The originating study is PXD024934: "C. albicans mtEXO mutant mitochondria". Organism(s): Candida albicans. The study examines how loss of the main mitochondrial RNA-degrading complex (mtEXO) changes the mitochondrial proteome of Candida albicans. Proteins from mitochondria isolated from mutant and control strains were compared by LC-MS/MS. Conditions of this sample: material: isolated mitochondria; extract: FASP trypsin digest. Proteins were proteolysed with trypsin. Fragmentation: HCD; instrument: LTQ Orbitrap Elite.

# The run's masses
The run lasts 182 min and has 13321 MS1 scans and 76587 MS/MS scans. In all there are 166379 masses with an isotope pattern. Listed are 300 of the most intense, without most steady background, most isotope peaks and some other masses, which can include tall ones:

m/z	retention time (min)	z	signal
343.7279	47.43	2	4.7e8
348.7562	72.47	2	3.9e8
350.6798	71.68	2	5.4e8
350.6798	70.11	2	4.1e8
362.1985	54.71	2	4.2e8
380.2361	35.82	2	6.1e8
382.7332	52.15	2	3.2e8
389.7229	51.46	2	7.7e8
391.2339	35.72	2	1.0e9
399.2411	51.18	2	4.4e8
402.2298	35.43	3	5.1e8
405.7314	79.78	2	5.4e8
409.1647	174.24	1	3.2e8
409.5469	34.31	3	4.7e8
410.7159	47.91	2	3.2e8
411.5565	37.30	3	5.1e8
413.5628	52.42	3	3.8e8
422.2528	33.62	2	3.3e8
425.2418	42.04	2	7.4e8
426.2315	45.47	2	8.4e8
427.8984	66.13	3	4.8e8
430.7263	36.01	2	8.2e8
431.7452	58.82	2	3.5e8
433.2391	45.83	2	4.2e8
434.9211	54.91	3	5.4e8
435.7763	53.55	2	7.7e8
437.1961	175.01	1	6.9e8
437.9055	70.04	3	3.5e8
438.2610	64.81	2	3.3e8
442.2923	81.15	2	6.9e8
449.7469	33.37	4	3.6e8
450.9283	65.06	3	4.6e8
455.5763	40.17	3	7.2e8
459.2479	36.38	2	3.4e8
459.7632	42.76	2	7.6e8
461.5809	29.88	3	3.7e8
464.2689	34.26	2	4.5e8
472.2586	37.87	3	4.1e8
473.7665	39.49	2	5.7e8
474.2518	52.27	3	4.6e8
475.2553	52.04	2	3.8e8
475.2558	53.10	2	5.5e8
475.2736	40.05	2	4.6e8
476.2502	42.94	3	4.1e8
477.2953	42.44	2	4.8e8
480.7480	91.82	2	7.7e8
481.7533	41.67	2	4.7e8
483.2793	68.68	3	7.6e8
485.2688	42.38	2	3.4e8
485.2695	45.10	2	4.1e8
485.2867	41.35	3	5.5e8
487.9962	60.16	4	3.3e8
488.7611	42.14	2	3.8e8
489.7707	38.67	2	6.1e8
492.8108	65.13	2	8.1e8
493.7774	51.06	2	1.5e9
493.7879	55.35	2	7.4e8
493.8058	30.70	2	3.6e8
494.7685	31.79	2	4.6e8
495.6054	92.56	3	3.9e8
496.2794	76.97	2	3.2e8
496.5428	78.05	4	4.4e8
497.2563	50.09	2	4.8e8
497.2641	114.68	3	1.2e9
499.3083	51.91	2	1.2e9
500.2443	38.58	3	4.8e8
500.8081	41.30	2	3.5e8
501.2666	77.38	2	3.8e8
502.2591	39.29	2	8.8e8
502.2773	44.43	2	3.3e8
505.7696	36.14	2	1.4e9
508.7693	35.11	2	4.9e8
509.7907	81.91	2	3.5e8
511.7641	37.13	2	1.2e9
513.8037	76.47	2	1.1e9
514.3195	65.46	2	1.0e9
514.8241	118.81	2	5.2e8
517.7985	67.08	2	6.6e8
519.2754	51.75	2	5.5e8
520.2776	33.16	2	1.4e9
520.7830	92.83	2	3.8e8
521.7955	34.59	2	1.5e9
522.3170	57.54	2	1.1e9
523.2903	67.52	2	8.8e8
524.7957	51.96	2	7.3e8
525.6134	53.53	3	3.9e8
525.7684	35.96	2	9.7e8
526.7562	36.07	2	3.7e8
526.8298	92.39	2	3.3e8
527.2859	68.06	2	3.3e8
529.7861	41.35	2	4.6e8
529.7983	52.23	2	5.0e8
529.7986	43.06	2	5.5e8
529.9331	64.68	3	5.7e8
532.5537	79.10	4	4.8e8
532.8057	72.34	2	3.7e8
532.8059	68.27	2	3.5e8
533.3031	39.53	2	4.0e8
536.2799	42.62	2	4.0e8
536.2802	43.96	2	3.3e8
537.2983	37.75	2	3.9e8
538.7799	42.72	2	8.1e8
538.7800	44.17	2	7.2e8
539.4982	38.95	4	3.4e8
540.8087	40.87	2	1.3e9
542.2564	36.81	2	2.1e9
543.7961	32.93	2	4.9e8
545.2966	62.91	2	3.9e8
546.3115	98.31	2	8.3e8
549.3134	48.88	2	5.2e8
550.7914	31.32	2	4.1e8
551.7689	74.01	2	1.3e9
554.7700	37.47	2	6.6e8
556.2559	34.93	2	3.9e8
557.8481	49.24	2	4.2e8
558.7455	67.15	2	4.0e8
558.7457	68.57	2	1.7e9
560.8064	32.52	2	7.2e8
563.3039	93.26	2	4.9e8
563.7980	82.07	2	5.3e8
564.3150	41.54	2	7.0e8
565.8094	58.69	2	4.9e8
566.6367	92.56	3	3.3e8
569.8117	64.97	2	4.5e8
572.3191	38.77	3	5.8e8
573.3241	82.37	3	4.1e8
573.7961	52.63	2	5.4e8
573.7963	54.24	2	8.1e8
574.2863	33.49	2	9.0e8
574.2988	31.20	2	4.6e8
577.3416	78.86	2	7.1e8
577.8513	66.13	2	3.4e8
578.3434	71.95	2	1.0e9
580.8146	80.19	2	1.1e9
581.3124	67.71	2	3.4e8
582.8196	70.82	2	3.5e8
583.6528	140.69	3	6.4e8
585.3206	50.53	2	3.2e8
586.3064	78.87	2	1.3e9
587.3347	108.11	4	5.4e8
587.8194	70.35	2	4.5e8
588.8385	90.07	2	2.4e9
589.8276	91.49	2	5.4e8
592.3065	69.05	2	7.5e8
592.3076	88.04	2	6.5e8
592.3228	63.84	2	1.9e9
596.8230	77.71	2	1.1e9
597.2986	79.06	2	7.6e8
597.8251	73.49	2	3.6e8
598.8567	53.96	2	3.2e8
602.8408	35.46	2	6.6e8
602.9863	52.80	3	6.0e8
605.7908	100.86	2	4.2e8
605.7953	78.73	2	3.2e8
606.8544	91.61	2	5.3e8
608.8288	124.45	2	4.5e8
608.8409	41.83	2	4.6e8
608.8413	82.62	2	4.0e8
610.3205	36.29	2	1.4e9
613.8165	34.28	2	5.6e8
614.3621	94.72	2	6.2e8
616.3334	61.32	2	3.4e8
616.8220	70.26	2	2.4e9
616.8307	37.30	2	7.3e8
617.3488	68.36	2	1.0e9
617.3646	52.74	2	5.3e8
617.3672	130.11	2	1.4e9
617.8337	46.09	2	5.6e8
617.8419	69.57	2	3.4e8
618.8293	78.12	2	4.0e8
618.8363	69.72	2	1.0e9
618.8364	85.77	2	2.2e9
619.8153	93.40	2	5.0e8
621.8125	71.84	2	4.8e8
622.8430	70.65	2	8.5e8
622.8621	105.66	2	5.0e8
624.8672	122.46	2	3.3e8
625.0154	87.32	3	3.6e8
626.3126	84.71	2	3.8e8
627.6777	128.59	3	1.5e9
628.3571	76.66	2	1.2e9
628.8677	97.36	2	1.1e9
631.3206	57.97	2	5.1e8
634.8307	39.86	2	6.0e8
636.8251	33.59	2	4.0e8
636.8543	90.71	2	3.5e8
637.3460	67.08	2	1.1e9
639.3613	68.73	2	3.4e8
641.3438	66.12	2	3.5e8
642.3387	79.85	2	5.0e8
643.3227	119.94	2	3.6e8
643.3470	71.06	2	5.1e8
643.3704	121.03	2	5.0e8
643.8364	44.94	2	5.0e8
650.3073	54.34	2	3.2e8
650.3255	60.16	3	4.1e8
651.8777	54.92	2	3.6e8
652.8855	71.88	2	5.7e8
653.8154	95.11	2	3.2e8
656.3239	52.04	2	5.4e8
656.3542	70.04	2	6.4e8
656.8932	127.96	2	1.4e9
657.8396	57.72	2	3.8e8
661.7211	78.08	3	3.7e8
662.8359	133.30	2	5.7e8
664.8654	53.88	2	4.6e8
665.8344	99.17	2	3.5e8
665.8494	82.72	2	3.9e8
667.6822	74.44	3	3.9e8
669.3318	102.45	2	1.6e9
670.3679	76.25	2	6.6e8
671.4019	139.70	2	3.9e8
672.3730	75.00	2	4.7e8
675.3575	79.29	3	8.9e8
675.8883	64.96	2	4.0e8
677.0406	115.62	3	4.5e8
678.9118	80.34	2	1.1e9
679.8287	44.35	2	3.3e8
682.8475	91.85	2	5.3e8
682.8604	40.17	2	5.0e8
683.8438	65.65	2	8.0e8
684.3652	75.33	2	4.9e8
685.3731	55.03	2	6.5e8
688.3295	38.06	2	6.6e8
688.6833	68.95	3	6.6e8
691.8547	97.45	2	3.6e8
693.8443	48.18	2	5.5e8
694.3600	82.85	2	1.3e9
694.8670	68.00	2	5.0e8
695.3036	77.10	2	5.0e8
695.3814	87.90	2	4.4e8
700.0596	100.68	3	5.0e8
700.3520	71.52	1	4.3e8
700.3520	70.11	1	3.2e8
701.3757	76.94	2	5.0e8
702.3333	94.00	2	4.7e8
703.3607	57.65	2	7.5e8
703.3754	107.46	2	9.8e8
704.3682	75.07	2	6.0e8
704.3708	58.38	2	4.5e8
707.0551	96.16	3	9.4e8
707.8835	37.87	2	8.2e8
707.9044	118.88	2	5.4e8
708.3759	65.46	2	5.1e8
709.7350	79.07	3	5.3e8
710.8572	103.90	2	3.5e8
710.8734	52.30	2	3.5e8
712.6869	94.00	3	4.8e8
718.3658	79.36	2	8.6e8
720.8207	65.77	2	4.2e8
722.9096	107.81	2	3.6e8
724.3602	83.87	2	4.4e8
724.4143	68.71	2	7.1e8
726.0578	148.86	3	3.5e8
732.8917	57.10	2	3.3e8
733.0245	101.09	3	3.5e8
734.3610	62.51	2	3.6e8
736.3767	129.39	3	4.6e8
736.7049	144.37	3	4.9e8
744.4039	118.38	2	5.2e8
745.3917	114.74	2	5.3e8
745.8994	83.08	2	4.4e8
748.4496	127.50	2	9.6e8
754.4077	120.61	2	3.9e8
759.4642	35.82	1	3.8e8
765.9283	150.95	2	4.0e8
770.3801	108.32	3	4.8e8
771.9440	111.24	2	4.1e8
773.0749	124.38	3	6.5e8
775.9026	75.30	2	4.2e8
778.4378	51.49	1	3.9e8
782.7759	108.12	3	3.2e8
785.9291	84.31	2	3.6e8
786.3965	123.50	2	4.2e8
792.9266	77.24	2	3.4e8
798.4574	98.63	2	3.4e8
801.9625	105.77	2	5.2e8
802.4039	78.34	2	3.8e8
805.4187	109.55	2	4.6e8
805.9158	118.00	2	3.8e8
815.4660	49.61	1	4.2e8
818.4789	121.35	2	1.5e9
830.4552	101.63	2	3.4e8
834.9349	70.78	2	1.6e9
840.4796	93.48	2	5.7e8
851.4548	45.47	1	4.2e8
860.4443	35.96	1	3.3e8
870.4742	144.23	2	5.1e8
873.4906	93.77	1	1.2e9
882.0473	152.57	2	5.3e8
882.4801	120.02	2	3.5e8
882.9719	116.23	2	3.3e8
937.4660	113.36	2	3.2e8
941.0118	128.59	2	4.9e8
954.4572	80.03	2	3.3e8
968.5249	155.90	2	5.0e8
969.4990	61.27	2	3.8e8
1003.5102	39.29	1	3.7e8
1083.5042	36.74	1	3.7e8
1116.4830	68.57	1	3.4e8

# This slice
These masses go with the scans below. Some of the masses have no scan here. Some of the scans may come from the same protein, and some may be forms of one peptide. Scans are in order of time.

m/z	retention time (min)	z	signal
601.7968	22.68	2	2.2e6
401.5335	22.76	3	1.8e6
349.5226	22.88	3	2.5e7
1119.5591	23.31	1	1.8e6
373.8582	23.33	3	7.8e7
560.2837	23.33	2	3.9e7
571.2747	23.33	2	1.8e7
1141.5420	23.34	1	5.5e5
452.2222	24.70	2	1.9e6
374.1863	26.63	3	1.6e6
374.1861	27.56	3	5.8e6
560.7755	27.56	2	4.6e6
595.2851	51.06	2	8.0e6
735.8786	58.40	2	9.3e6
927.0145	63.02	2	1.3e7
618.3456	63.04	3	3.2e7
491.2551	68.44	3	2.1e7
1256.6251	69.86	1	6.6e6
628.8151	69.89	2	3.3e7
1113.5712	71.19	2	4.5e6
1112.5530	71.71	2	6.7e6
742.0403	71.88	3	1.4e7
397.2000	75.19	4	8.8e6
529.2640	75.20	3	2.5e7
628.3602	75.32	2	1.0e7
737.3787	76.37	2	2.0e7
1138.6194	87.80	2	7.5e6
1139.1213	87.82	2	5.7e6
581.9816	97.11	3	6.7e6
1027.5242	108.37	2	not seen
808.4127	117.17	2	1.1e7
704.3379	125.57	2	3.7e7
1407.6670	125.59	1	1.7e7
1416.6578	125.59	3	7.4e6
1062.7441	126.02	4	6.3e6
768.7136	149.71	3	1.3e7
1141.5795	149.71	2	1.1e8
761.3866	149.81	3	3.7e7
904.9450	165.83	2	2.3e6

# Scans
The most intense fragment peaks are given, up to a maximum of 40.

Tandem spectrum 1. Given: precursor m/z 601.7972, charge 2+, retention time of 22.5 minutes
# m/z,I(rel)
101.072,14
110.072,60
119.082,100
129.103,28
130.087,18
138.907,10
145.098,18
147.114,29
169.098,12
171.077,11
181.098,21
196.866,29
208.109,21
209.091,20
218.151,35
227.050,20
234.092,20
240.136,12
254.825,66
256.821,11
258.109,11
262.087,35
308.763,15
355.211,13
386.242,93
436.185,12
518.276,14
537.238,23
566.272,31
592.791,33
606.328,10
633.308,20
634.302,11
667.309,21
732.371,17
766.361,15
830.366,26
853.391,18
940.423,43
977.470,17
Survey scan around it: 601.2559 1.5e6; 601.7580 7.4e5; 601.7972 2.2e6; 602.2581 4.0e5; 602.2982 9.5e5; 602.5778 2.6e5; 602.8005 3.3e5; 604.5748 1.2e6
Top candidate: QPSGTVDYHAK, very high, 99%
Identified fragments: 110.07 is immonium H | 218.15 is y_2 | 592.79 is p-H2O++ | 147.11 is y_1 | 129.10 is y_1-H2O | 830.37 is b_8-H2O | 208.11 is b_2-H2O | 667.31 is b_7-H2O | 209.09 is b_2-NH3 | 633.31 is y_5 | 130.09 is y_1-NH3 | 732.37 is y_6 | 977.47 is y_9 | 518.28 is y_4 | 101.07 is a_1 | 355.21 is y_3
Probably co-isolated: TC(+57.02)SSC(+57.02)GYPAAK, 2+, precursor 601.26. Ions: 262.09 is b_2 | 386.24 is y_4 | 606.33 is y_6 | 766.36 is y_7 | 853.39 is y_8 | 940.42 is y_9

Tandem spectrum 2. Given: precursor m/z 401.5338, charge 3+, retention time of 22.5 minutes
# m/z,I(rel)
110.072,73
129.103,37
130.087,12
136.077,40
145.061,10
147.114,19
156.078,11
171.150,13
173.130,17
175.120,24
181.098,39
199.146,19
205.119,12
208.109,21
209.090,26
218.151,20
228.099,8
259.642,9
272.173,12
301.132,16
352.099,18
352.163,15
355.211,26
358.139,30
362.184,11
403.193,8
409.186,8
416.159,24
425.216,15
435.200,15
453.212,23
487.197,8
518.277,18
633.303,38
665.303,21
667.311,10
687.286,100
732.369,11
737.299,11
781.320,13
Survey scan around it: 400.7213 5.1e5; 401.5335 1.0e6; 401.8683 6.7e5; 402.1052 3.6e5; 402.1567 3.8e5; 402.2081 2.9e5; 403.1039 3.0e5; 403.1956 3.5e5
The same neutral mass as scan 1, in a different charge state and at about the same time. Shared peaks include scan 1's y_1, y_2, y_3, y_4, y_5 and y_6.
Top candidate: QPSGTVDYHAK, very high, 99%
Identified fragments: 110.07 is immonium H | 136.08 is immonium Y | 633.30 is y_5 | 129.10 is y_1-H2O | 355.21 is y_3 | 416.16 is DYH internal | 453.21 is b_5-H2O | 208.11 is b_2-H2O | 218.15 is y_2 | 147.11 is y_1 | 518.28 is y_4 | 301.13 is YH internal | 352.16 is b_4-H2O | 130.09 is y_1-NH3 | 732.37 is y_6 | 145.06 is SG internal | 667.31 is b_7-H2O | 259.64 is y_4++ | 487.20 is DYHA internal

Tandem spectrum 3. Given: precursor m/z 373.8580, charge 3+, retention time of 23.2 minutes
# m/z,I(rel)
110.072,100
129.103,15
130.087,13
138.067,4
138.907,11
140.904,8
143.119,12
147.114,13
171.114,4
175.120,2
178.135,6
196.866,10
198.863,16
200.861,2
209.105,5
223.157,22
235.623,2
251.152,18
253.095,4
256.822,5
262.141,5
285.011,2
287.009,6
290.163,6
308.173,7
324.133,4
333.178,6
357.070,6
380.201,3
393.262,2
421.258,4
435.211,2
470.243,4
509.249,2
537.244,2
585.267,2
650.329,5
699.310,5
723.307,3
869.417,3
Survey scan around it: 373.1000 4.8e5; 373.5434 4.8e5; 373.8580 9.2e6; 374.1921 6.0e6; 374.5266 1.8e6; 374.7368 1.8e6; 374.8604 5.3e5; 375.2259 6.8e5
Top candidate: HLGLNDHADK, very high, 99%
Identified fragments: 110.07 is immonium H | 223.16 is a_2 | 251.15 is b_2 | 129.10 is y_1-H2O | 147.11 is y_1 | 130.09 is y_1-NH3 | 143.12 is LG-CO internal | 308.17 is b_3 | 290.16 is b_3-H2O | 333.18 is y_3 | 650.33 is b_6 | 699.31 is y_6 | 209.11 is HA internal | 262.14 is y_2 | 324.13 is DHA internal | 253.10 is DH internal | 470.24 is y_4 | 421.26 is b_4 | 171.11 is LG internal | 869.42 is y_8 | 235.62 is y_4++ | 393.26 is a_4 | 435.21 is y_8++ | 585.27 is y_5

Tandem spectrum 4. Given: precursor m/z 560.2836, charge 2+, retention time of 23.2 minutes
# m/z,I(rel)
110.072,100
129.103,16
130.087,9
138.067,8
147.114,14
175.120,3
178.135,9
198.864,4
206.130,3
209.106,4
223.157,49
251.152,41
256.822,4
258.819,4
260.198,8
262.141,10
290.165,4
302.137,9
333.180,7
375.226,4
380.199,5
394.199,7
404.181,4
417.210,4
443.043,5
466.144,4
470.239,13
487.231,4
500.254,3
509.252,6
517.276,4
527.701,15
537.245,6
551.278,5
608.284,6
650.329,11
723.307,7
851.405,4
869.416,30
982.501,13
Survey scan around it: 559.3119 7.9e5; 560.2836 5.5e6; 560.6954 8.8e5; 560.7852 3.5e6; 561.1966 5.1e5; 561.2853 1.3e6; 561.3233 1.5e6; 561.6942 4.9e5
The same neutral mass as scan 3, in a different charge state and at about the same time. The peaks in common include scan 3's b_2, b_6, y_1, y_2, y_3, y_4 and y_8.
Top candidate: HLGLNDHADK, very high, 99%
Identified fragments: 110.07 is immonium H | 223.16 is a_2 | 251.15 is b_2 | 869.42 is y_8 | 129.10 is y_1-H2O | 147.11 is y_1 | 470.24 is y_4 | 982.50 is y_9 | 650.33 is b_6 | 262.14 is y_2 | 130.09 is y_1-NH3 | 394.20 is b_7++ | 333.18 is y_3 | 551.28 is p-H2O++ | 487.23 is b_9++ | 851.41 is y_8-H2O | 209.11 is HA internal | 290.17 is b_3-H2O

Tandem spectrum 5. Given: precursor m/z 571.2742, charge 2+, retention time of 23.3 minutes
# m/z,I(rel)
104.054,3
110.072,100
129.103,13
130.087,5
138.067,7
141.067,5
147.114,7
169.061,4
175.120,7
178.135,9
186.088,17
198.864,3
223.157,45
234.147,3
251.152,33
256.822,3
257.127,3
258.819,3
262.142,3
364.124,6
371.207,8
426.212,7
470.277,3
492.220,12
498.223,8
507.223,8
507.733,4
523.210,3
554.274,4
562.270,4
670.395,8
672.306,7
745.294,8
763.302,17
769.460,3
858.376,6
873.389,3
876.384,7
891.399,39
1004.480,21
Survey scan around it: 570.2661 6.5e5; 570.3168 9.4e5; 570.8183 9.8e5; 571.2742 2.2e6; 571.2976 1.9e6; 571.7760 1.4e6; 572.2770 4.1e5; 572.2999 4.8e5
Relative to scan 4, this peptide measures about 21.98 Da heavier. Shared peaks include scan 4's b_2, y_1 and y_2. Moved by the same mass, divided by the ion's charge: that scan's b_6 to 672.31, b_9++ to 498.22, y_8 to 891.40, y_9 to 1004.48.
Top candidate: HLGLNDHADK + a sodium ion in place of a proton (+21.982 Da) (site open), high, 90%
Identified fragments: 110.07 is immonium H | 223.16 is a_2 | 891.40 is y_8 | 251.15 is b_2 | 1004.48 is y_9 | 129.10 is y_1-H2O | 498.22 is b_9++ | 147.11 is y_1 | 672.31 is b_6 | 130.09 is y_1-NH3 | 562.27 is p-H2O++ | 873.39 is y_8-H2O | 262.14 is y_2

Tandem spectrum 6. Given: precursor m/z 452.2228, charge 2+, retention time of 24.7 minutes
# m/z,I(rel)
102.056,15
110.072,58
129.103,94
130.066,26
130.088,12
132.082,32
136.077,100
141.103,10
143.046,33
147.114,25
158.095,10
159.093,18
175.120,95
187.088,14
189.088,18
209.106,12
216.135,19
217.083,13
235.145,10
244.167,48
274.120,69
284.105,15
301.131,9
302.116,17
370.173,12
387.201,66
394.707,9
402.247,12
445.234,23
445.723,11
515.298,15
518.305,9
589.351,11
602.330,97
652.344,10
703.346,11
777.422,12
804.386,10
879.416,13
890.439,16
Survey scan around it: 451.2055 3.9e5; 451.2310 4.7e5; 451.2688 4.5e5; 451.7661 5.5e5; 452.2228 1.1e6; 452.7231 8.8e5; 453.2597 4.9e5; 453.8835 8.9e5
Top candidate: DWSKPDR, high, 95%
Identified fragments: 602.33 is y_5 | 175.12 is y_1 | 274.12 is a_2 | 387.20 is y_3 | 159.09 is immonium W | 302.12 is b_2 | 515.30 is y_4 | 284.11 is b_2-H2O | 370.17 is y_3-NH3 | 158.10 is y_1-NH3 | 394.71 is y_6++

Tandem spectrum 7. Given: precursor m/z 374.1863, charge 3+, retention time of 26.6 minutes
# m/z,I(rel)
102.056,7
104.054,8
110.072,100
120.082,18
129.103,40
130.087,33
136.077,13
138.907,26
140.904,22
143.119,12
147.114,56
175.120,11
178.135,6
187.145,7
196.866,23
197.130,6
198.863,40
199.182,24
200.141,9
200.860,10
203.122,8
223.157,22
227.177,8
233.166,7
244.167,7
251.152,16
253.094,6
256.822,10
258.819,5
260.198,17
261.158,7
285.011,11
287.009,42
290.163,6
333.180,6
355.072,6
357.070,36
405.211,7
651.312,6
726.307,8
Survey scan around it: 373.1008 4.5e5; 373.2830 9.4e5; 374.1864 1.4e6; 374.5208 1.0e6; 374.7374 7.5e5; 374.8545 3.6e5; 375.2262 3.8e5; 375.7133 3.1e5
Top candidate: HLGLN(+0.98)DHADK, low, 45%
Identified fragments: 110.07 is immonium H | 147.11 is y_1 | 129.10 is y_1-H2O | 130.09 is y_1-NH3 | 223.16 is a_2 | 251.15 is b_2 | 651.31 is b_6 | 290.16 is b_3-H2O | 333.18 is y_3

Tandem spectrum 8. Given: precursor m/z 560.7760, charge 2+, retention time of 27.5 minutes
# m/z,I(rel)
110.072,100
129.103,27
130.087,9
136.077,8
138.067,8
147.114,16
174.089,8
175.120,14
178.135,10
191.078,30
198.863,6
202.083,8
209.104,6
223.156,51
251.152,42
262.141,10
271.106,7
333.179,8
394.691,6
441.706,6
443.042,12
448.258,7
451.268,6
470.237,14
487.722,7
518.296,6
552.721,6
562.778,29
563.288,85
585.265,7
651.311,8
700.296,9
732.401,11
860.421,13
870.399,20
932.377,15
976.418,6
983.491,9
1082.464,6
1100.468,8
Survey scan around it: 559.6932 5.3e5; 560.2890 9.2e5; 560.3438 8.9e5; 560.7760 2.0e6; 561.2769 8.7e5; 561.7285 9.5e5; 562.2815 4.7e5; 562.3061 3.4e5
Compared with scan 4, this peptide measures about 0.98 Da heavier. Shared peaks include scan 4's b_2, y_1, y_2, y_3 and y_4. Shifted by that mass, divided by the ion's charge: scan 4's b_6 to 651.31, b_7++ to 394.69, b_9++ to 487.72, y_8 to 870.40, y_9 to 983.49.
Top candidate: HLGLN(+0.98)DHADK, very high, 99%
Identified fragments: 110.07 is immonium H | 223.16 is a_2 | 251.15 is b_2 | 129.10 is y_1-H2O | 870.40 is y_8 | 147.11 is y_1 | 470.24 is y_4 | 262.14 is y_2 | 700.30 is y_6 | 983.49 is y_9 | 130.09 is y_1-NH3 | 651.31 is b_6 | 333.18 is y_3 | 585.27 is y_5 | 487.72 is b_9++ | 394.69 is b_7++ | 209.10 is HA internal

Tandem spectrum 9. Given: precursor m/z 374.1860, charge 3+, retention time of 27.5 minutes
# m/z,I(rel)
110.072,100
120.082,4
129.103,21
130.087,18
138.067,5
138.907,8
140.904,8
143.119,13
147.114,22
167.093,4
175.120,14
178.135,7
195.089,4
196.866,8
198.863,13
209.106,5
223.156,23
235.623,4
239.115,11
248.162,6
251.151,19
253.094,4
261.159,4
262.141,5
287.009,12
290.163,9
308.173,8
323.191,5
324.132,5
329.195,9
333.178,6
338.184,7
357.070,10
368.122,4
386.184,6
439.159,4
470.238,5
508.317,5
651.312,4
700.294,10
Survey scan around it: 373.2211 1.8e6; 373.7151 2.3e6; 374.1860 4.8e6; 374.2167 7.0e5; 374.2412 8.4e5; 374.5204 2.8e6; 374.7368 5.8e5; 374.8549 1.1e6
The same neutral mass as scan 8, in a different charge state and at about the same time. Shared peaks include scan 8's b_2, b_6, y_1, y_2, y_3, y_4 and y_6.
Top candidate: HLGLN(+0.98)DHADK, high, 95%
Identified fragments: 110.07 is immonium H | 223.16 is a_2 | 147.11 is y_1 | 129.10 is y_1-H2O | 251.15 is b_2 | 130.09 is y_1-NH3 | 700.29 is y_6 | 290.16 is b_3-H2O | 308.17 is b_3 | 333.18 is y_3 | 470.24 is y_4 | 209.11 is HA internal | 324.13 is DHA internal | 262.14 is y_2 | 235.62 is y_4++ | 167.09 is y_3++ | 253.09 is DH internal | 439.16 is N(+0.98)DHA internal | 368.12 is N(+0.98)DH internal | 651.31 is b_6

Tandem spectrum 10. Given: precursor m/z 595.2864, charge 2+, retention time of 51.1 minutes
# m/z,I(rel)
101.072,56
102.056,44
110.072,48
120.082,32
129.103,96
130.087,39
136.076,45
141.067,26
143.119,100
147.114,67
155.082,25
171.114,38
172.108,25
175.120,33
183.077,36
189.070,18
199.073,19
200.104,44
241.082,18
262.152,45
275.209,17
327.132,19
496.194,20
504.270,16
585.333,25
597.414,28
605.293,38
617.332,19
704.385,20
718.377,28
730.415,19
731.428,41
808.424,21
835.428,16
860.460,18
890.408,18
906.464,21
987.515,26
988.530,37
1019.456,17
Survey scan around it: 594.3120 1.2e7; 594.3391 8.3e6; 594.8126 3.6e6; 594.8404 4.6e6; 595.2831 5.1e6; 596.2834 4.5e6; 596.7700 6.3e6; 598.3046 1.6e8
Top candidate: AVDC(+57.02)TGYYIK, low, 60%
Identified fragments: 143.12 is a_2 | 129.10 is y_1-H2O | 147.11 is y_1 | 136.08 is immonium Y | 130.09 is y_1-NH3 | 171.11 is b_2 | 1019.46 is y_8

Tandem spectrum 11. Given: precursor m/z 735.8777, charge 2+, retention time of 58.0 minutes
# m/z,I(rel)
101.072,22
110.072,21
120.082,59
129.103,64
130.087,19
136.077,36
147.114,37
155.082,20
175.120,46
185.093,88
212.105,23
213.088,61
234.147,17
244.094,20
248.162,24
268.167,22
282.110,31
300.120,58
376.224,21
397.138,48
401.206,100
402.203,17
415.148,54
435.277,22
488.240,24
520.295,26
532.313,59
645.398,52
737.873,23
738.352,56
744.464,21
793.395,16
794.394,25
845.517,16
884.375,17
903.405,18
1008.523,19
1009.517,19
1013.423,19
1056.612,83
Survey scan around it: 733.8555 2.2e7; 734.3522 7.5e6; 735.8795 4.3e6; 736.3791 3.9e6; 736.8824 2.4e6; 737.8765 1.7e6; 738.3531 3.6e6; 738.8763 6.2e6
Top candidate: DPSDPNTVIGVQTK, very high, 99%
Identified fragments: 185.09 is a_2 | 1056.61 is y_10 | 129.10 is y_1-H2O | 213.09 is b_2 | 532.31 is y_5 | 300.12 is b_3 | 415.15 is b_4 | 645.40 is y_6 | 397.14 is b_4-H2O | 147.11 is y_1 | 282.11 is b_3-H2O | 520.30 is y_10-NH3++ | 248.16 is y_2 | 212.11 is PN internal | 101.07 is immonium Q | 744.46 is y_7 | 376.22 is y_3 | 130.09 is y_1-NH3 | 845.52 is y_8

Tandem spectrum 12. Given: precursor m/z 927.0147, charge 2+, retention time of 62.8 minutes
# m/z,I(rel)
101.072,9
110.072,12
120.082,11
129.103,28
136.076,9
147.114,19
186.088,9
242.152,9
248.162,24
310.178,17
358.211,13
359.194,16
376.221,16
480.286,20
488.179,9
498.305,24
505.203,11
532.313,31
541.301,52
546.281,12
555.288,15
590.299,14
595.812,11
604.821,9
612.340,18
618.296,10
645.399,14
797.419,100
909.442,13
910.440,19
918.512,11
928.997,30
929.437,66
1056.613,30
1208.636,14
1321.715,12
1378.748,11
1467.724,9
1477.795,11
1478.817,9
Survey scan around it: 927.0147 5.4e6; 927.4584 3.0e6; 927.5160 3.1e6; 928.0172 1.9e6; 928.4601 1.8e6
Relative to scan 11, the neutral mass is about 382.27 Da heavier. The peaks in common include that scan's y_1, y_2, y_3, y_5, y_6 and y_10. Moved by the same mass: that scan's b_4 to 797.42 (b_7 here).
Top candidate: ILRDPSDPNTVIGVQTK, very high, 99%
Identified fragments: 797.42 is b_7 | 532.31 is y_5 | 1056.61 is y_10 | 129.10 is y_1-H2O | 498.31 is b_4 | 248.16 is y_2 | 480.29 is y_9++ | 147.11 is y_1 | 376.22 is y_3 | 359.19 is y_3-NH3 | 555.29 is b_10++ | 1208.64 is b_11 | 645.40 is y_6 | 358.21 is y_3-H2O | 1321.72 is b_12 | 546.28 is b_10-H2O++ | 918.51 is p-NH3++ | 595.81 is b_11-H2O++ | 1378.75 is b_13 | 604.82 is b_11++ | 101.07 is immonium Q

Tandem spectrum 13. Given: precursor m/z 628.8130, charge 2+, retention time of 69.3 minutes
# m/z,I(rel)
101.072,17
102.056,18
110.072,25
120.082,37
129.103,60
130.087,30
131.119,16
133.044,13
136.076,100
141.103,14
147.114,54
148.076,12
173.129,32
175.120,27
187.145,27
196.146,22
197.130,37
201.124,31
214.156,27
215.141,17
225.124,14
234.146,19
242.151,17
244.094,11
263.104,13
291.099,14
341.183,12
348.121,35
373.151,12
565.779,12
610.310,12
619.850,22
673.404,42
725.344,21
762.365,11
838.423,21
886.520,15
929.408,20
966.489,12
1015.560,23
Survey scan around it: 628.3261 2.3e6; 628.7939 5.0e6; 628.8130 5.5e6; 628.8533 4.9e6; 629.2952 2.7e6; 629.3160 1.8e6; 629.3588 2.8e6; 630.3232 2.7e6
Top candidate: LTISC(+57.02)DGIYSK, high, 90%
Identified fragments: 136.08 is immonium Y | 129.10 is y_1-H2O | 147.11 is y_1 | 197.13 is b_2-H2O | 130.09 is y_1-NH3 | 187.15 is a_2 | 929.41 is y_8 | 234.15 is y_2 | 215.14 is b_2 | 133.04 is immonium C(cam)

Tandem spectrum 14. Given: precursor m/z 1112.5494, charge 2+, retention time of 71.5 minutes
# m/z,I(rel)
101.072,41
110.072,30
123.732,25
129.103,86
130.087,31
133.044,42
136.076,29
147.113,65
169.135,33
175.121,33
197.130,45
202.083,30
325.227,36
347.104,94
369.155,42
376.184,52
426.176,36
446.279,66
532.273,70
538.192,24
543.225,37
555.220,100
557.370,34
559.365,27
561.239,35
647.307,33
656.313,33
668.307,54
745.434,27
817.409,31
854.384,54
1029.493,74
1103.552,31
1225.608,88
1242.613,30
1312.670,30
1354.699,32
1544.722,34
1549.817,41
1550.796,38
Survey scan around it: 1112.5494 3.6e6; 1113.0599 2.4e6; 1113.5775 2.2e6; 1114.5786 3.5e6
Top candidate: DAC(+57.02)ITNPVKPVPDAVDGVNDK, high, 90%
Identified fragments: 347.10 is b_3 | 1225.61 is y_12 | 129.10 is y_1-H2O | 1029.49 is y_10 | 532.27 is y_5 | 147.11 is y_1 | 854.38 is b_8-NH3 | 376.18 is y_3 | 197.13 is PV internal | 133.04 is immonium C(cam) | 1549.82 is y_15 | 543.23 is b_5-H2O | 325.23 is PVK internal | 561.24 is b_5 | 169.14 is PV-CO internal | 647.31 is y_6 | 817.41 is y_8 | 130.09 is y_1-NH3 | 1103.55 is p-H2O++

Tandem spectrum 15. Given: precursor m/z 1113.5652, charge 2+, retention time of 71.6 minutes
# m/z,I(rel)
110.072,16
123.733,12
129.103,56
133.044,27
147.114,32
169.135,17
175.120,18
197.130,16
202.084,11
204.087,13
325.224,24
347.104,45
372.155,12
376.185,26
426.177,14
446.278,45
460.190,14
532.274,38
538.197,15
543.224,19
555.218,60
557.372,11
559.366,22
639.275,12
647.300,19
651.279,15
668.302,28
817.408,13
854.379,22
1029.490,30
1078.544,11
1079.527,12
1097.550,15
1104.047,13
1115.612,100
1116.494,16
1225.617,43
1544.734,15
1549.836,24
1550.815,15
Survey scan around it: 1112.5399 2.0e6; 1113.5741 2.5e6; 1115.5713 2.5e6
Top candidate: DAC(+57.02)ITNPVKPVPDAVDGVNDK isolated at M+2, high, 90%
Identified fragments: 129.10 is y_1-H2O | 347.10 is b_3 | 1225.62 is y_12 | 532.27 is y_5 | 147.11 is y_1 | 1029.49 is y_10 | 133.04 is immonium C(cam) | 376.19 is y_3 | 325.22 is PVK internal | 1549.84 is y_15 | 854.38 is b_8-NH3 | 543.22 is b_5-H2O | 647.30 is y_6 | 460.19 is b_4 | 817.41 is y_8 | 1104.05 is p-NH3++ | 1079.53 is b_10-NH3 | 1078.54 is b_10-H2O

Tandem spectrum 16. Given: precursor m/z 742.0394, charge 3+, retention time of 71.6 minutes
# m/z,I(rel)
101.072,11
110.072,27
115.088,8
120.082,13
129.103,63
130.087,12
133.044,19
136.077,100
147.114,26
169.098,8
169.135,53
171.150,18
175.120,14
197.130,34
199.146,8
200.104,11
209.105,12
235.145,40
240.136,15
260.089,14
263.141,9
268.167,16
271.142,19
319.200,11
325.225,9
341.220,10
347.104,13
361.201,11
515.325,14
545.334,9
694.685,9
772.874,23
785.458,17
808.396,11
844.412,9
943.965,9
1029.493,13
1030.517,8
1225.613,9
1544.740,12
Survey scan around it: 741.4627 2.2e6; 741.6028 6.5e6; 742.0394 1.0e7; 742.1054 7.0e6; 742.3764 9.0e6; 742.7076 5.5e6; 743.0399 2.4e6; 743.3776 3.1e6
The same neutral mass as scan 14, at another charge and at about the same time. Shared peaks include that scan's b_3, y_1, y_10 and y_12.
Top candidate: DAC(+57.02)ITNPVKPVPDAVDGVNDK, low, 60%
Identified fragments: 129.10 is y_1-H2O | 147.11 is y_1 | 133.04 is immonium C(cam) | 347.10 is b_3 | 1029.49 is y_10 | 130.09 is y_1-NH3 | 1225.61 is y_12

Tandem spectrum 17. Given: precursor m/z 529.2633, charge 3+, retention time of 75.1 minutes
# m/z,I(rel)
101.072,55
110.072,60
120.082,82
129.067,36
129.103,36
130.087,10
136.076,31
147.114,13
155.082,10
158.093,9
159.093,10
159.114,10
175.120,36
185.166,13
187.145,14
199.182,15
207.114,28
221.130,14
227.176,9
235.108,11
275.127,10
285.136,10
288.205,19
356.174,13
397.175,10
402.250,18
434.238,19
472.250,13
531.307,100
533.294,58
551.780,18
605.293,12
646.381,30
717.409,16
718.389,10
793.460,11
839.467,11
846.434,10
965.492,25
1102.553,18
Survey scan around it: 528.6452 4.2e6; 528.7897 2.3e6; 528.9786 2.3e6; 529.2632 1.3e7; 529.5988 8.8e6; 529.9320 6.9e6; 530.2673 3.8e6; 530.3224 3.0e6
Top candidate: GAAFHHGDFLMNLR, very high, 99%
Identified fragments: 120.08 is immonium F | 110.07 is immonium H | 533.29 is y_4 | 101.07 is a_2 | 175.12 is y_1 | 129.07 is b_2 | 646.38 is y_5 | 965.49 is y_8 | 288.21 is y_2 | 402.25 is y_3 | 551.78 is y_9++ | 1102.55 is y_9 | 356.17 is AFH internal | 285.14 is FH internal | 397.18 is b_8++ | 275.13 is HH internal | 158.09 is y_1-NH3

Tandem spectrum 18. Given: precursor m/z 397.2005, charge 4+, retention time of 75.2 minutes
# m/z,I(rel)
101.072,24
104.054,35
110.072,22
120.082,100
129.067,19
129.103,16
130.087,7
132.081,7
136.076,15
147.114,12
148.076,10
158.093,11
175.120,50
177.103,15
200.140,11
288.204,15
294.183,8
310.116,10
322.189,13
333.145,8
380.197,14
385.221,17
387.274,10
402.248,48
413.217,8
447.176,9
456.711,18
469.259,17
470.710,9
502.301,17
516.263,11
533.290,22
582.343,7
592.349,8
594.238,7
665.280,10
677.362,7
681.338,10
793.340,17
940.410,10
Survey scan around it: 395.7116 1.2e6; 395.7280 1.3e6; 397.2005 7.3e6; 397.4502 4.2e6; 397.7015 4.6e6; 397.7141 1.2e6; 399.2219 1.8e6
The same neutral mass as scan 17, in a different charge state and at about the same time. Recurring here: scan 17's b_2, y_1, y_2, y_3 and y_4.
Top candidate: GAAFHHGDFLMNLR, very high, 99%
Identified fragments: 120.08 is immonium F | 175.12 is y_1 | 402.25 is y_3 | 104.05 is immonium M | 101.07 is a_2 | 533.29 is y_4 | 110.07 is immonium H | 129.07 is b_2 | 385.22 is y_3-NH3 | 793.34 is b_8 | 288.20 is y_2 | 516.26 is y_4-NH3 | 158.09 is y_1-NH3 | 940.41 is b_9 | 310.12 is HGD internal | 470.71 is b_9++ | 447.18 is HHGD internal

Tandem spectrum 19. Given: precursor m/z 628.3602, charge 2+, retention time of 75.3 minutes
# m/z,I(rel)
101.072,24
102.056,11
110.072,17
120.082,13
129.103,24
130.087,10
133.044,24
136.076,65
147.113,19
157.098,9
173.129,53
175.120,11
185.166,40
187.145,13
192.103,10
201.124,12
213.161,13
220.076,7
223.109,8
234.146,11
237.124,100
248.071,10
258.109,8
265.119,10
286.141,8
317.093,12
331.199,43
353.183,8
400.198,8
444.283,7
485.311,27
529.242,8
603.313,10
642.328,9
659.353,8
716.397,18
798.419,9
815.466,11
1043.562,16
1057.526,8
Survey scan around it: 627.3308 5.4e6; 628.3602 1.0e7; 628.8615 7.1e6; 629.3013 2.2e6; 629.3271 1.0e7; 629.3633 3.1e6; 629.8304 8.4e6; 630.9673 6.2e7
Top candidate: IVGELMQPAGIK, high, 90%
Identified fragments: 185.17 is a_2 | 485.31 is y_5 | 101.07 is immonium Q | 129.10 is y_1-H2O | 147.11 is y_1 | 1043.56 is y_10 | 213.16 is b_2 | 102.06 is immonium E | 130.09 is y_1-NH3

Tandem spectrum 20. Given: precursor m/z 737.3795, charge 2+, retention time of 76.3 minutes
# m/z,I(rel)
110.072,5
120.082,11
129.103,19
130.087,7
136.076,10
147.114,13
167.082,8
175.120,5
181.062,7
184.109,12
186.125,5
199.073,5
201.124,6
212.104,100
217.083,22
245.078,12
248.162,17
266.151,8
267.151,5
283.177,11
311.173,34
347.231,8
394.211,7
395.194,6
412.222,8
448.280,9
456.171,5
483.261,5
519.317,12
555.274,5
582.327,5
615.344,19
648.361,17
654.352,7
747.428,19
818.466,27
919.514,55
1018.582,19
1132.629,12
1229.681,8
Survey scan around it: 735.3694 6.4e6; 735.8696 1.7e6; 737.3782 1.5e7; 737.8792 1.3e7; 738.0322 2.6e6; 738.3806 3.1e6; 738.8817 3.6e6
Top candidate: DEPNVTAVEATVTK, very high, 99%
Identified fragments: 212.10 is PN internal | 919.51 is y_9 | 311.17 is PNV internal | 818.47 is y_8 | 217.08 is a_2 | 615.34 is y_12++ | 747.43 is y_7 | 1018.58 is y_10 | 129.10 is y_1-H2O | 248.16 is y_2 | 648.36 is y_6 | 147.11 is y_1 | 184.11 is PN-CO internal | 519.32 is y_5 | 245.08 is b_2 | 1132.63 is y_11 | 448.28 is y_4 | 1229.68 is y_12 | 412.22 is PNVT internal | 347.23 is y_3 | 130.09 is y_1-NH3 | 201.12 is VT internal | 483.26 is PNVTA internal | 456.17 is b_4 | 582.33 is PNVTAV internal

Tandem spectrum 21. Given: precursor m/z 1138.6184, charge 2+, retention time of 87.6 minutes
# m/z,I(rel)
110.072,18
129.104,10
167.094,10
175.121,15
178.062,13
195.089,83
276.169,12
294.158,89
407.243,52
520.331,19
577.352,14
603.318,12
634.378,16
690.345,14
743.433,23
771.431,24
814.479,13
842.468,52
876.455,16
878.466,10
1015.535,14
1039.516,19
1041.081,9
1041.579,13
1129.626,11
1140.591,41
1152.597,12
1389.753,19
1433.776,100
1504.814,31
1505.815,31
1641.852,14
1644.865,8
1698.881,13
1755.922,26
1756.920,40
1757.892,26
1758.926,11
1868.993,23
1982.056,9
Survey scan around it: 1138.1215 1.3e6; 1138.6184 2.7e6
Top candidate: GHVLLGGHAPALIYSVSPTETR isolated at M+1, very high, 99%
Identified fragments: 1433.78 is y_13 | 294.16 is b_3 | 195.09 is b_2 | 407.24 is b_4 | 842.47 is b_9 | 1756.92 is y_17 isotope | 1505.82 is y_14 isotope | 1504.81 is y_14 | 1755.92 is y_17 | 771.43 is b_8 | 1868.99 is y_18 | 743.43 is a_8 | 520.33 is b_5 | 1039.52 is y_9 | 110.07 is immonium H | 634.38 is b_7 | 876.46 is y_8 | 175.12 is y_1 | 577.35 is b_6 | 690.35 is y_6 | 1641.85 is y_15 | 1041.58 is y_20++ isotope | 814.48 is a_9 | 1698.88 is y_16 | 603.32 is y_5 | 1152.60 is y_10 | 276.17 is y_2 | 1129.63 is p-NH3++ | 167.09 is a_2 | 878.47 is y_17++ | 1982.06 is y_19 | 1041.08 is y_20++

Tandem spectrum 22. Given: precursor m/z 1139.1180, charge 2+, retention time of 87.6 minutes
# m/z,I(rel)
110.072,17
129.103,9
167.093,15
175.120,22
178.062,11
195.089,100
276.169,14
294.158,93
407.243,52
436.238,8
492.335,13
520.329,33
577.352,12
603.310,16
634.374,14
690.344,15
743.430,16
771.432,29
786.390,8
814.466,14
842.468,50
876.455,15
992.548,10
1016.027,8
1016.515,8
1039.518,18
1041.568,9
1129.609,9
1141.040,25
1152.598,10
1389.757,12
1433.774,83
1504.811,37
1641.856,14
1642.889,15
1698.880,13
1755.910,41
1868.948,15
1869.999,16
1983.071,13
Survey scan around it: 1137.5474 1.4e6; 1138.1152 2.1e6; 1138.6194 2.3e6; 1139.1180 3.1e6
Top candidate: GHVLLGGHAPALIYSVSPTETR isolated at M+2, very high, 99%
Identified fragments: 195.09 is b_2 | 294.16 is b_3 | 1433.77 is y_13 | 407.24 is b_4 | 842.47 is b_9 | 1755.91 is y_17 | 1504.81 is y_14 | 520.33 is b_5 | 771.43 is b_8 | 175.12 is y_1 | 1039.52 is y_9 | 110.07 is immonium H | 603.31 is y_5 | 167.09 is a_2 | 876.46 is y_8 | 690.34 is y_6 | 634.37 is b_7 | 276.17 is y_2 | 1641.86 is y_15 | 1698.88 is y_16 | 492.34 is a_5 | 577.35 is b_6 | 1152.60 is y_10 | 992.55 is b_11-H2O | 1129.61 is p-NH3++

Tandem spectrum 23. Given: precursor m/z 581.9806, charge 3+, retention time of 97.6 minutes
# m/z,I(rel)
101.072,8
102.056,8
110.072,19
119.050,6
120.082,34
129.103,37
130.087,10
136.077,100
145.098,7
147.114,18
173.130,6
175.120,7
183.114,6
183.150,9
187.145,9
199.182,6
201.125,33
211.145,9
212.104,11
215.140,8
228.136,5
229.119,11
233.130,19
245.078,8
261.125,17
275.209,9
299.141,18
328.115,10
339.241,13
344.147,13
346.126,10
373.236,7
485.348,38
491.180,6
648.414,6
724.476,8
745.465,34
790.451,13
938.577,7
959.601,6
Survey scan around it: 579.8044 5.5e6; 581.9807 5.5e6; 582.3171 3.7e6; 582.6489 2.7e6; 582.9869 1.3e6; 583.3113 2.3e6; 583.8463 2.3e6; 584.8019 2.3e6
Top candidate: YYDETITIPYPLKK, high, 90%
Identified fragments: 136.08 is immonium Y | 485.35 is y_4 | 129.10 is y_1-H2O | 745.47 is y_6 | 233.13 is PY-CO internal | 299.14 is a_2 | 147.11 is y_1 | 261.13 is PY internal | 339.24 is PLK internal | 130.09 is y_1-NH3 | 328.12 is DET-H2O internal | 346.13 is DET internal | 275.21 is y_2 | 183.15 is IP-CO internal | 187.15 is TI-CO internal | 211.15 is IP internal | 245.08 is DE internal | 215.14 is TI internal | 102.06 is immonium E | 373.24 is y_6++ | 648.41 is y_5 | 959.60 is y_8

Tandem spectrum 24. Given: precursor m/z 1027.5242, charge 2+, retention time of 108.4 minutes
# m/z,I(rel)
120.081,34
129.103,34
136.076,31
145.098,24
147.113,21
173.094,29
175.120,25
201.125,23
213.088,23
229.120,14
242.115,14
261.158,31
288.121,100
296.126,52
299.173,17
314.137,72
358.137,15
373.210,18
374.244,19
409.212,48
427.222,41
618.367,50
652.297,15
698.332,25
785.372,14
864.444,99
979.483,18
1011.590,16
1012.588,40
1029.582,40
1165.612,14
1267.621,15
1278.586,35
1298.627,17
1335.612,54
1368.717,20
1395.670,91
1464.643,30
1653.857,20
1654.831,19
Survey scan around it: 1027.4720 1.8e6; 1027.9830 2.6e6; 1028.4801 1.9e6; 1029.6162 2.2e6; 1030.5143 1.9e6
Top candidate: TADIGGTATTTEFTEAIINK, high, 90%
Identified fragments: 288.12 is b_3 | 129.10 is y_1-H2O | 120.08 is immonium F | 261.16 is y_2 | 173.09 is b_2 | 145.10 is a_2 | 147.11 is y_1 | 1653.86 is y_16 | 374.24 is y_3 | 1165.61 is y_10

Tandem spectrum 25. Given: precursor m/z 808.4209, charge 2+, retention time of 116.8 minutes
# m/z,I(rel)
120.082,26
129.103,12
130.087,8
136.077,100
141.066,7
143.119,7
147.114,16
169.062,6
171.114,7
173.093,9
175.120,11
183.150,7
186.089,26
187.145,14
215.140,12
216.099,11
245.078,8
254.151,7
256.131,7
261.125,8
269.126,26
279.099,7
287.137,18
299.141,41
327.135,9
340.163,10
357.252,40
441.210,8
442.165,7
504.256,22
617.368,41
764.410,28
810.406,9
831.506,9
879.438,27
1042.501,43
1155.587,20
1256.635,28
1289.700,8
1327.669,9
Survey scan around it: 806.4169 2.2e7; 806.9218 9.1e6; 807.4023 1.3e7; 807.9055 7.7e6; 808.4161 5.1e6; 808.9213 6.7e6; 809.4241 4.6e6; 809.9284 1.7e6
Relative to scan 23, the neutral mass is about 128.09 Da lighter. Recurring here: that scan's y_1. Moved by the same mass: that scan's y_4 to 357.25 (y_3 here), y_6 to 617.37 (y_5 here), y_8 to 831.51 (y_7 here).
Top candidate: YYDETITIPYPLK, very high, 99%
Identified fragments: 136.08 is immonium Y | 299.14 is a_2 | 617.37 is y_5 | 357.25 is y_3 | 147.11 is y_1 | 129.10 is y_1-H2O | 831.51 is y_7 | 327.14 is b_2 | 1289.70 is y_11 | 130.09 is y_1-NH3 | 442.17 is b_3

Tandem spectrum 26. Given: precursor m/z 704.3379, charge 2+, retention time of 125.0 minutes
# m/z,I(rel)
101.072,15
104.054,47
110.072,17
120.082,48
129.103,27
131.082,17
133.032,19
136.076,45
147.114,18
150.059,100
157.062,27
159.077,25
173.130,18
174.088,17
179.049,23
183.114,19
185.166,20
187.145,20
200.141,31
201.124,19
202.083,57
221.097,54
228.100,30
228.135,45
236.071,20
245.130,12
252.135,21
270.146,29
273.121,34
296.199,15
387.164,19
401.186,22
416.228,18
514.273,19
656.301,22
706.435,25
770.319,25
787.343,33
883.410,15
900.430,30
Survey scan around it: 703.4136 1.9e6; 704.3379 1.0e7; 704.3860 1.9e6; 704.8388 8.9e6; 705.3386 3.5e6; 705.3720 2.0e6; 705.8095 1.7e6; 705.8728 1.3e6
Top candidate: NSANPTAMILSSAM, very high, 99%
Identified fragments: 150.06 is y_1 | 202.08 is b_2 | 221.10 is y_2 | 104.05 is immonium M | 273.12 is b_3 | 787.34 is b_8 | 900.43 is b_9 | 270.15 is PTA internal | 159.08 is SA internal | 770.32 is b_8-NH3 | 401.19 is PTAM internal | 656.30 is b_7 | 252.14 is PTA-H2O internal | 514.27 is PTAMI internal | 183.11 is LS-H2O internal | 201.12 is LS internal | 387.16 is b_4 | 173.13 is LS-CO internal | 174.09 is a_2 | 131.08 is SA-CO internal | 883.41 is b_9-NH3

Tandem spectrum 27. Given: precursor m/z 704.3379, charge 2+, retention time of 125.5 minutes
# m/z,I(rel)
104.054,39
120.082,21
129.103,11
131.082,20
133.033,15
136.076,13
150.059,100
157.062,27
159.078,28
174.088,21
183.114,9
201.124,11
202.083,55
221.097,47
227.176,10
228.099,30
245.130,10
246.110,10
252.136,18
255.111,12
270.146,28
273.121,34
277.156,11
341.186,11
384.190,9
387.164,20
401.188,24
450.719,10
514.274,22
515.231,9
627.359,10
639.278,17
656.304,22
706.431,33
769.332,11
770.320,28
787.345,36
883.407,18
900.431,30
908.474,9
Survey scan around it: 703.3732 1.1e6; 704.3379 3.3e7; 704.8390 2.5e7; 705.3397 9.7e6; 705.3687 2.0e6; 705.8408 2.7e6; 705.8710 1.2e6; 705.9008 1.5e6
Same precursor as scan 26. Recurring here: scan 26's b_2, b_3, b_4, b_7, b_8, b_9, y_1 and y_2.
Top candidate: NSANPTAMILSSAM, very high, 99%
Identified fragments: 150.06 is y_1 | 202.08 is b_2 | 221.10 is y_2 | 104.05 is immonium M | 787.35 is b_8 | 273.12 is b_3 | 228.10 is SSA-H2O internal | 900.43 is b_9 | 770.32 is b_8-NH3 | 270.15 is PTA internal | 159.08 is SA internal | 401.19 is PTAM internal | 514.27 is PTAMI internal | 656.30 is b_7 | 174.09 is a_2 | 387.16 is b_4 | 131.08 is SA-CO internal | 883.41 is b_9-NH3 | 252.14 is PTA-H2O internal | 639.28 is b_7-NH3 | 255.11 is b_3-H2O | 769.33 is b_8-H2O | 201.12 is LS internal | 227.18 is IL internal | 246.11 is SSA internal | 627.36 is PTAMIL internal | 183.11 is LS-H2O internal | 384.19 is ANPT internal

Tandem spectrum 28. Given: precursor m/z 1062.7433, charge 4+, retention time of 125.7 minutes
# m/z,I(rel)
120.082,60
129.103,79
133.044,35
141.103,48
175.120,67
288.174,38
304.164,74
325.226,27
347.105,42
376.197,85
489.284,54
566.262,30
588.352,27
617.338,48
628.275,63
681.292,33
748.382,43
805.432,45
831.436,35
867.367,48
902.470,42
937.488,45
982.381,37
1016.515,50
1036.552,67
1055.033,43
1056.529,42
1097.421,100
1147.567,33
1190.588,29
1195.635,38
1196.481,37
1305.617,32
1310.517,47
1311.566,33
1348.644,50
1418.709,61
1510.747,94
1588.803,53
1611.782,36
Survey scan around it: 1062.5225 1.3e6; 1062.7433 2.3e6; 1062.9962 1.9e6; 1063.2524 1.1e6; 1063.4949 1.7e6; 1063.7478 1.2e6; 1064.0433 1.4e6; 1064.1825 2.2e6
Top candidate: DAC(+57.02)ITNPVKPVPDAVDGVNDKLDSDSTLNVDDWDFDER isolated at M+1, low, 60% or DAC(+57.02)ITNPVKPVPDAVDGVN(+0.98)DKLDSDSTLNVDDWDFDER, very low, 20%
The extra dalton could be deamidation or an isotope peak.
Identified fragments under the best match: 1097.42 is y_8 | 304.16 is y_2 | 175.12 is y_1 | 120.08 is immonium F | 867.37 is y_6 | 1310.52 is y_10 | 347.11 is b_3 | 1195.64 is b_11 | 982.38 is y_7 | 1196.48 is y_9 | 133.04 is immonium C(cam) | 681.29 is y_5 | 566.26 is y_4 | 325.23 is PVK internal

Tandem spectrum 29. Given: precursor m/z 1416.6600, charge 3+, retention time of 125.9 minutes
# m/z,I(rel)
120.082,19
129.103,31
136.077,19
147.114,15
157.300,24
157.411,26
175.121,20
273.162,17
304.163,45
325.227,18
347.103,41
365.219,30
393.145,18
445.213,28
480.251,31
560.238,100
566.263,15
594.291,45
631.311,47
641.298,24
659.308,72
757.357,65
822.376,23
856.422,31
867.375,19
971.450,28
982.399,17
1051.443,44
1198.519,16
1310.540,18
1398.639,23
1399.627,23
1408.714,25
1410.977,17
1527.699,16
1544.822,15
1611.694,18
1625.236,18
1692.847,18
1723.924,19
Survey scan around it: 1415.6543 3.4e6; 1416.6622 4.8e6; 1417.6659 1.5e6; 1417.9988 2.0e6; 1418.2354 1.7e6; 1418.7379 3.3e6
Top candidate: DAC(+57.02)ITNPVKPVPDAVDGVNDKLDSDSTLNVDDWDFDER isolated at M+1, very low, 35% or DAC(+57.02)ITNPVKPVPDAVDGVN(+0.98)DKLDSDSTLNVDDWDFDER, very low, 20%
The extra dalton could be deamidation or an isotope peak.
Identified fragments under the best match: 304.16 is y_2 | 347.10 is b_3 | 480.25 is PVPDA internal | 175.12 is y_1 | 867.38 is y_6 | 120.08 is immonium F | 1310.54 is y_10 | 1611.69 is y_13 | 1692.85 is b_16 | 325.23 is PVK internal | 982.40 is y_7 | 566.26 is y_4

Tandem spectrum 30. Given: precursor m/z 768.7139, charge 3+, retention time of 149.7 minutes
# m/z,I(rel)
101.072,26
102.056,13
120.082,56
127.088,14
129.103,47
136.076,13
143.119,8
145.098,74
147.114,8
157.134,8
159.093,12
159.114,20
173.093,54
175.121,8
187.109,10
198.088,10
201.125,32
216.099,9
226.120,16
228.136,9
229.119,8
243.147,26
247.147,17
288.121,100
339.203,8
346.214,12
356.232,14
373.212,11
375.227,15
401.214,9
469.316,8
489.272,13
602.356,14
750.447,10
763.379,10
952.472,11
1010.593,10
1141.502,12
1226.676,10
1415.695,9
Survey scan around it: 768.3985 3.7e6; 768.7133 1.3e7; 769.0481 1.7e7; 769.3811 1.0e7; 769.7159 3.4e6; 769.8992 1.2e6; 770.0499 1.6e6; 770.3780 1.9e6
Top candidate: TADIGGTATTTEFTEAIINKLD, carrying a sodium ion in place of a proton (+21.982 Da) at an undetermined site, low, 40%
Identified fragments: 288.12 is b_3 | 145.10 is a_2 | 120.08 is immonium F | 173.09 is b_2 | 243.15 is NK internal | 375.23 is y_3 | 356.23 is INK internal | 602.36 is y_5 | 102.06 is immonium E | 489.27 is y_4 | 952.47 is y_18++ | 198.09 is GGT-H2O internal | 228.14 is IN internal | 216.10 is GGT internal | 229.12 is y_2-H2O | 469.32 is IINK internal

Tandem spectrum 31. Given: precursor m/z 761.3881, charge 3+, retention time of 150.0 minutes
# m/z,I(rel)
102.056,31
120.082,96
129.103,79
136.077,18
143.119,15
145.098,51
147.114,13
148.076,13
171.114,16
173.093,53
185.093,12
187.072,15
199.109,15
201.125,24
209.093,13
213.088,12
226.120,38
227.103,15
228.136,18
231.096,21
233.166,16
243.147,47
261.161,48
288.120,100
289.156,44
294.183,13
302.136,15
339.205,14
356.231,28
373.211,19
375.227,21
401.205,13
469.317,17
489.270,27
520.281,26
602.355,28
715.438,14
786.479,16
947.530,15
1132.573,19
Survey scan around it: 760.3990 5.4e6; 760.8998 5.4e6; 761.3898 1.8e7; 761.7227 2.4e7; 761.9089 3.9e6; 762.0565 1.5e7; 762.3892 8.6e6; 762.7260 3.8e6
Compared with scan 24, the neutral mass is about 228.11 Da heavier. Recurring here: that scan's b_2 and b_3. Moved by the same mass: that scan's y_1 to 375.23 (y_3 here), y_2 to 489.27 (y_4 here), y_3 to 602.36 (y_5 here).
Top candidate: TADIGGTATTTEFTEAIINKLD, high, 90%
Identified fragments: 288.12 is b_3 | 120.08 is immonium F | 173.09 is b_2 | 145.10 is a_2 | 102.06 is immonium E | 602.36 is y_5 | 356.23 is INK internal | 489.27 is y_4 | 375.23 is y_3 | 373.21 is a_4 | 228.14 is IGG internal | 469.32 is IINK internal | 786.48 is y_7 | 302.14 is TEA internal | 715.44 is y_6 | 401.21 is b_4

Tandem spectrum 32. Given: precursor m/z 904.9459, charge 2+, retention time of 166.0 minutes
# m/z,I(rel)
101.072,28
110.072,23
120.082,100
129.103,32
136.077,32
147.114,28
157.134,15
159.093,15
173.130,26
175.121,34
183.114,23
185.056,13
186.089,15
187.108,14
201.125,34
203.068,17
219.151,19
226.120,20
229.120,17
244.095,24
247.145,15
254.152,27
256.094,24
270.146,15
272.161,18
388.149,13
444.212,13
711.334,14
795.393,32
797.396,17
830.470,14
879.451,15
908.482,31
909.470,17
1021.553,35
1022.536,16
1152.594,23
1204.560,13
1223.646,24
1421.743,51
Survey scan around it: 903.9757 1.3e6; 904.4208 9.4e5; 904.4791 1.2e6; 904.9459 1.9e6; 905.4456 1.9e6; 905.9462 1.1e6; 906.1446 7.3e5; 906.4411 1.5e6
Top candidate: N(+0.98)SANPTAMILSSAMMLR, high, 95%
Identified fragments: 1421.74 is y_13 | 1021.55 is y_9 | 175.12 is y_1 | 795.39 is y_7 | 908.48 is y_8 | 256.09 is b_3-H2O | 1223.65 is y_11 | 1152.59 is y_10 | 203.07 is b_2 | 270.15 is PTA internal | 388.15 is b_4 | 185.06 is b_2-H2O

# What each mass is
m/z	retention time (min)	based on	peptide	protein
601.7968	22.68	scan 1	QPSGTVDYHAK	ERG1
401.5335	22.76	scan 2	QPSGTVDYHAK	ERG1
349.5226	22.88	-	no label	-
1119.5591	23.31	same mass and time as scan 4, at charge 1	HLGLNDHADK	IDH1
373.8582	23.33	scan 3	HLGLNDHADK	IDH1
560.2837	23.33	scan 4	HLGLNDHADK	IDH1
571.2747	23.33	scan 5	HLGLNDHADK, carrying a sodium ion in place of a proton (+21.982 Da) at an undetermined site	IDH1
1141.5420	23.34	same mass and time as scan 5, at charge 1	HLGLNDHADK with a sodium ion in place of a proton (+21.982 Da) (unlocalised)	IDH1
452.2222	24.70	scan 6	DWSKPDR	ERG1
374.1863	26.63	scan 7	HLGLN(+0.98)DHADK (only a guess)	IDH1, if the peptide is right
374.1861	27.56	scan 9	HLGLN(+0.98)DHADK	IDH1
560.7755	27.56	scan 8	HLGLN(+0.98)DHADK	IDH1
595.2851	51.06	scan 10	AVDC(+57.02)TGYYIK (uncertain)	ERG1, if the peptide is right
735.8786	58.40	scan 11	DPSDPNTVIGVQTK	ERG1
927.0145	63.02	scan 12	ILRDPSDPNTVIGVQTK	ERG1
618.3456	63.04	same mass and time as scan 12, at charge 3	ILRDPSDPNTVIGVQTK	ERG1
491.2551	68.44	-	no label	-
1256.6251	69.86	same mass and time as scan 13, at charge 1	LTISC(+57.02)DGIYSK	ERG1
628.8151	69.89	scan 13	LTISC(+57.02)DGIYSK	ERG1
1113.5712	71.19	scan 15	DAC(+57.02)ITNPVKPVPDAVDGVNDK isolated at M+2	ERG1
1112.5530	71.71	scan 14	DAC(+57.02)ITNPVKPVPDAVDGVNDK	ERG1
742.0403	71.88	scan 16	DAC(+57.02)ITNPVKPVPDAVDGVNDK (uncertain)	ERG1, if the peptide is right
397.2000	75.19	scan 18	GAAFHHGDFLMNLR	ERG1
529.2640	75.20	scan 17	GAAFHHGDFLMNLR	ERG1
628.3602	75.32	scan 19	IVGELMQPAGIK	ERG1
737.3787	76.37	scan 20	DEPNVTAVEATVTK	ERG1
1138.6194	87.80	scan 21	GHVLLGGHAPALIYSVSPTETR isolated at M+1	ERG1
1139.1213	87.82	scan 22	GHVLLGGHAPALIYSVSPTETR isolated at M+2	ERG1
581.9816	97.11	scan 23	YYDETITIPYPLKK	ERG1
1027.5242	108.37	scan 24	TADIGGTATTTEFTEAIINK	IDH1
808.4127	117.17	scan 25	YYDETITIPYPLK	ERG1
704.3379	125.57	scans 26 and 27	NSANPTAMILSSAM	IDH1
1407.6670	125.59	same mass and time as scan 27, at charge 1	NSANPTAMILSSAM	IDH1
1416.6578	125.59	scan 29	DAC(+57.02)ITNPVKPVPDAVDGVNDKLDSDSTLNVDDWDFDER isolated at M+1 (only a guess)	ERG1, if the peptide is right
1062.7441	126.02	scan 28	DAC(+57.02)ITNPVKPVPDAVDGVNDKLDSDSTLNVDDWDFDER isolated at M+1 (uncertain)	ERG1, if the peptide is right
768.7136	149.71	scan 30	TADIGGTATTTEFTEAIINKLD + a sodium ion in place of a proton (+21.982 Da) (site open) (only a guess)	IDH1, if the peptide is right
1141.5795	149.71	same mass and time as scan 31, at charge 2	TADIGGTATTTEFTEAIINKLD	IDH1
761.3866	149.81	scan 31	TADIGGTATTTEFTEAIINKLD	IDH1
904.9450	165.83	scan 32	N(+0.98)SANPTAMILSSAMMLR	IDH1

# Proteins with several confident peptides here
- Scans 1, 2, 6, 11, 12, 13, 14, 15, 17, 18, 19, 20, 21, 22, 23 and 25: 12 peptides of Squalene epoxidase ERG1 (ERG1, Q92206). These scans cover residues 37-55, 81-115, 135-148, 153-205 and 238-259 of its 496 residues. Scans 10, 16, 28 and 29 may belong here too.
- Scans 3, 4, 5, 8, 9, 24, 26, 27, 31 and 32: 5 peptides of Isocitrate dehydrogenase [NAD] subunit 1, mitochondrial (IDH1, A0A1D8PEM5). These scans cover residues 301-327 and 343-364 of its 364 residues. Scans 7 and 30 may belong here too.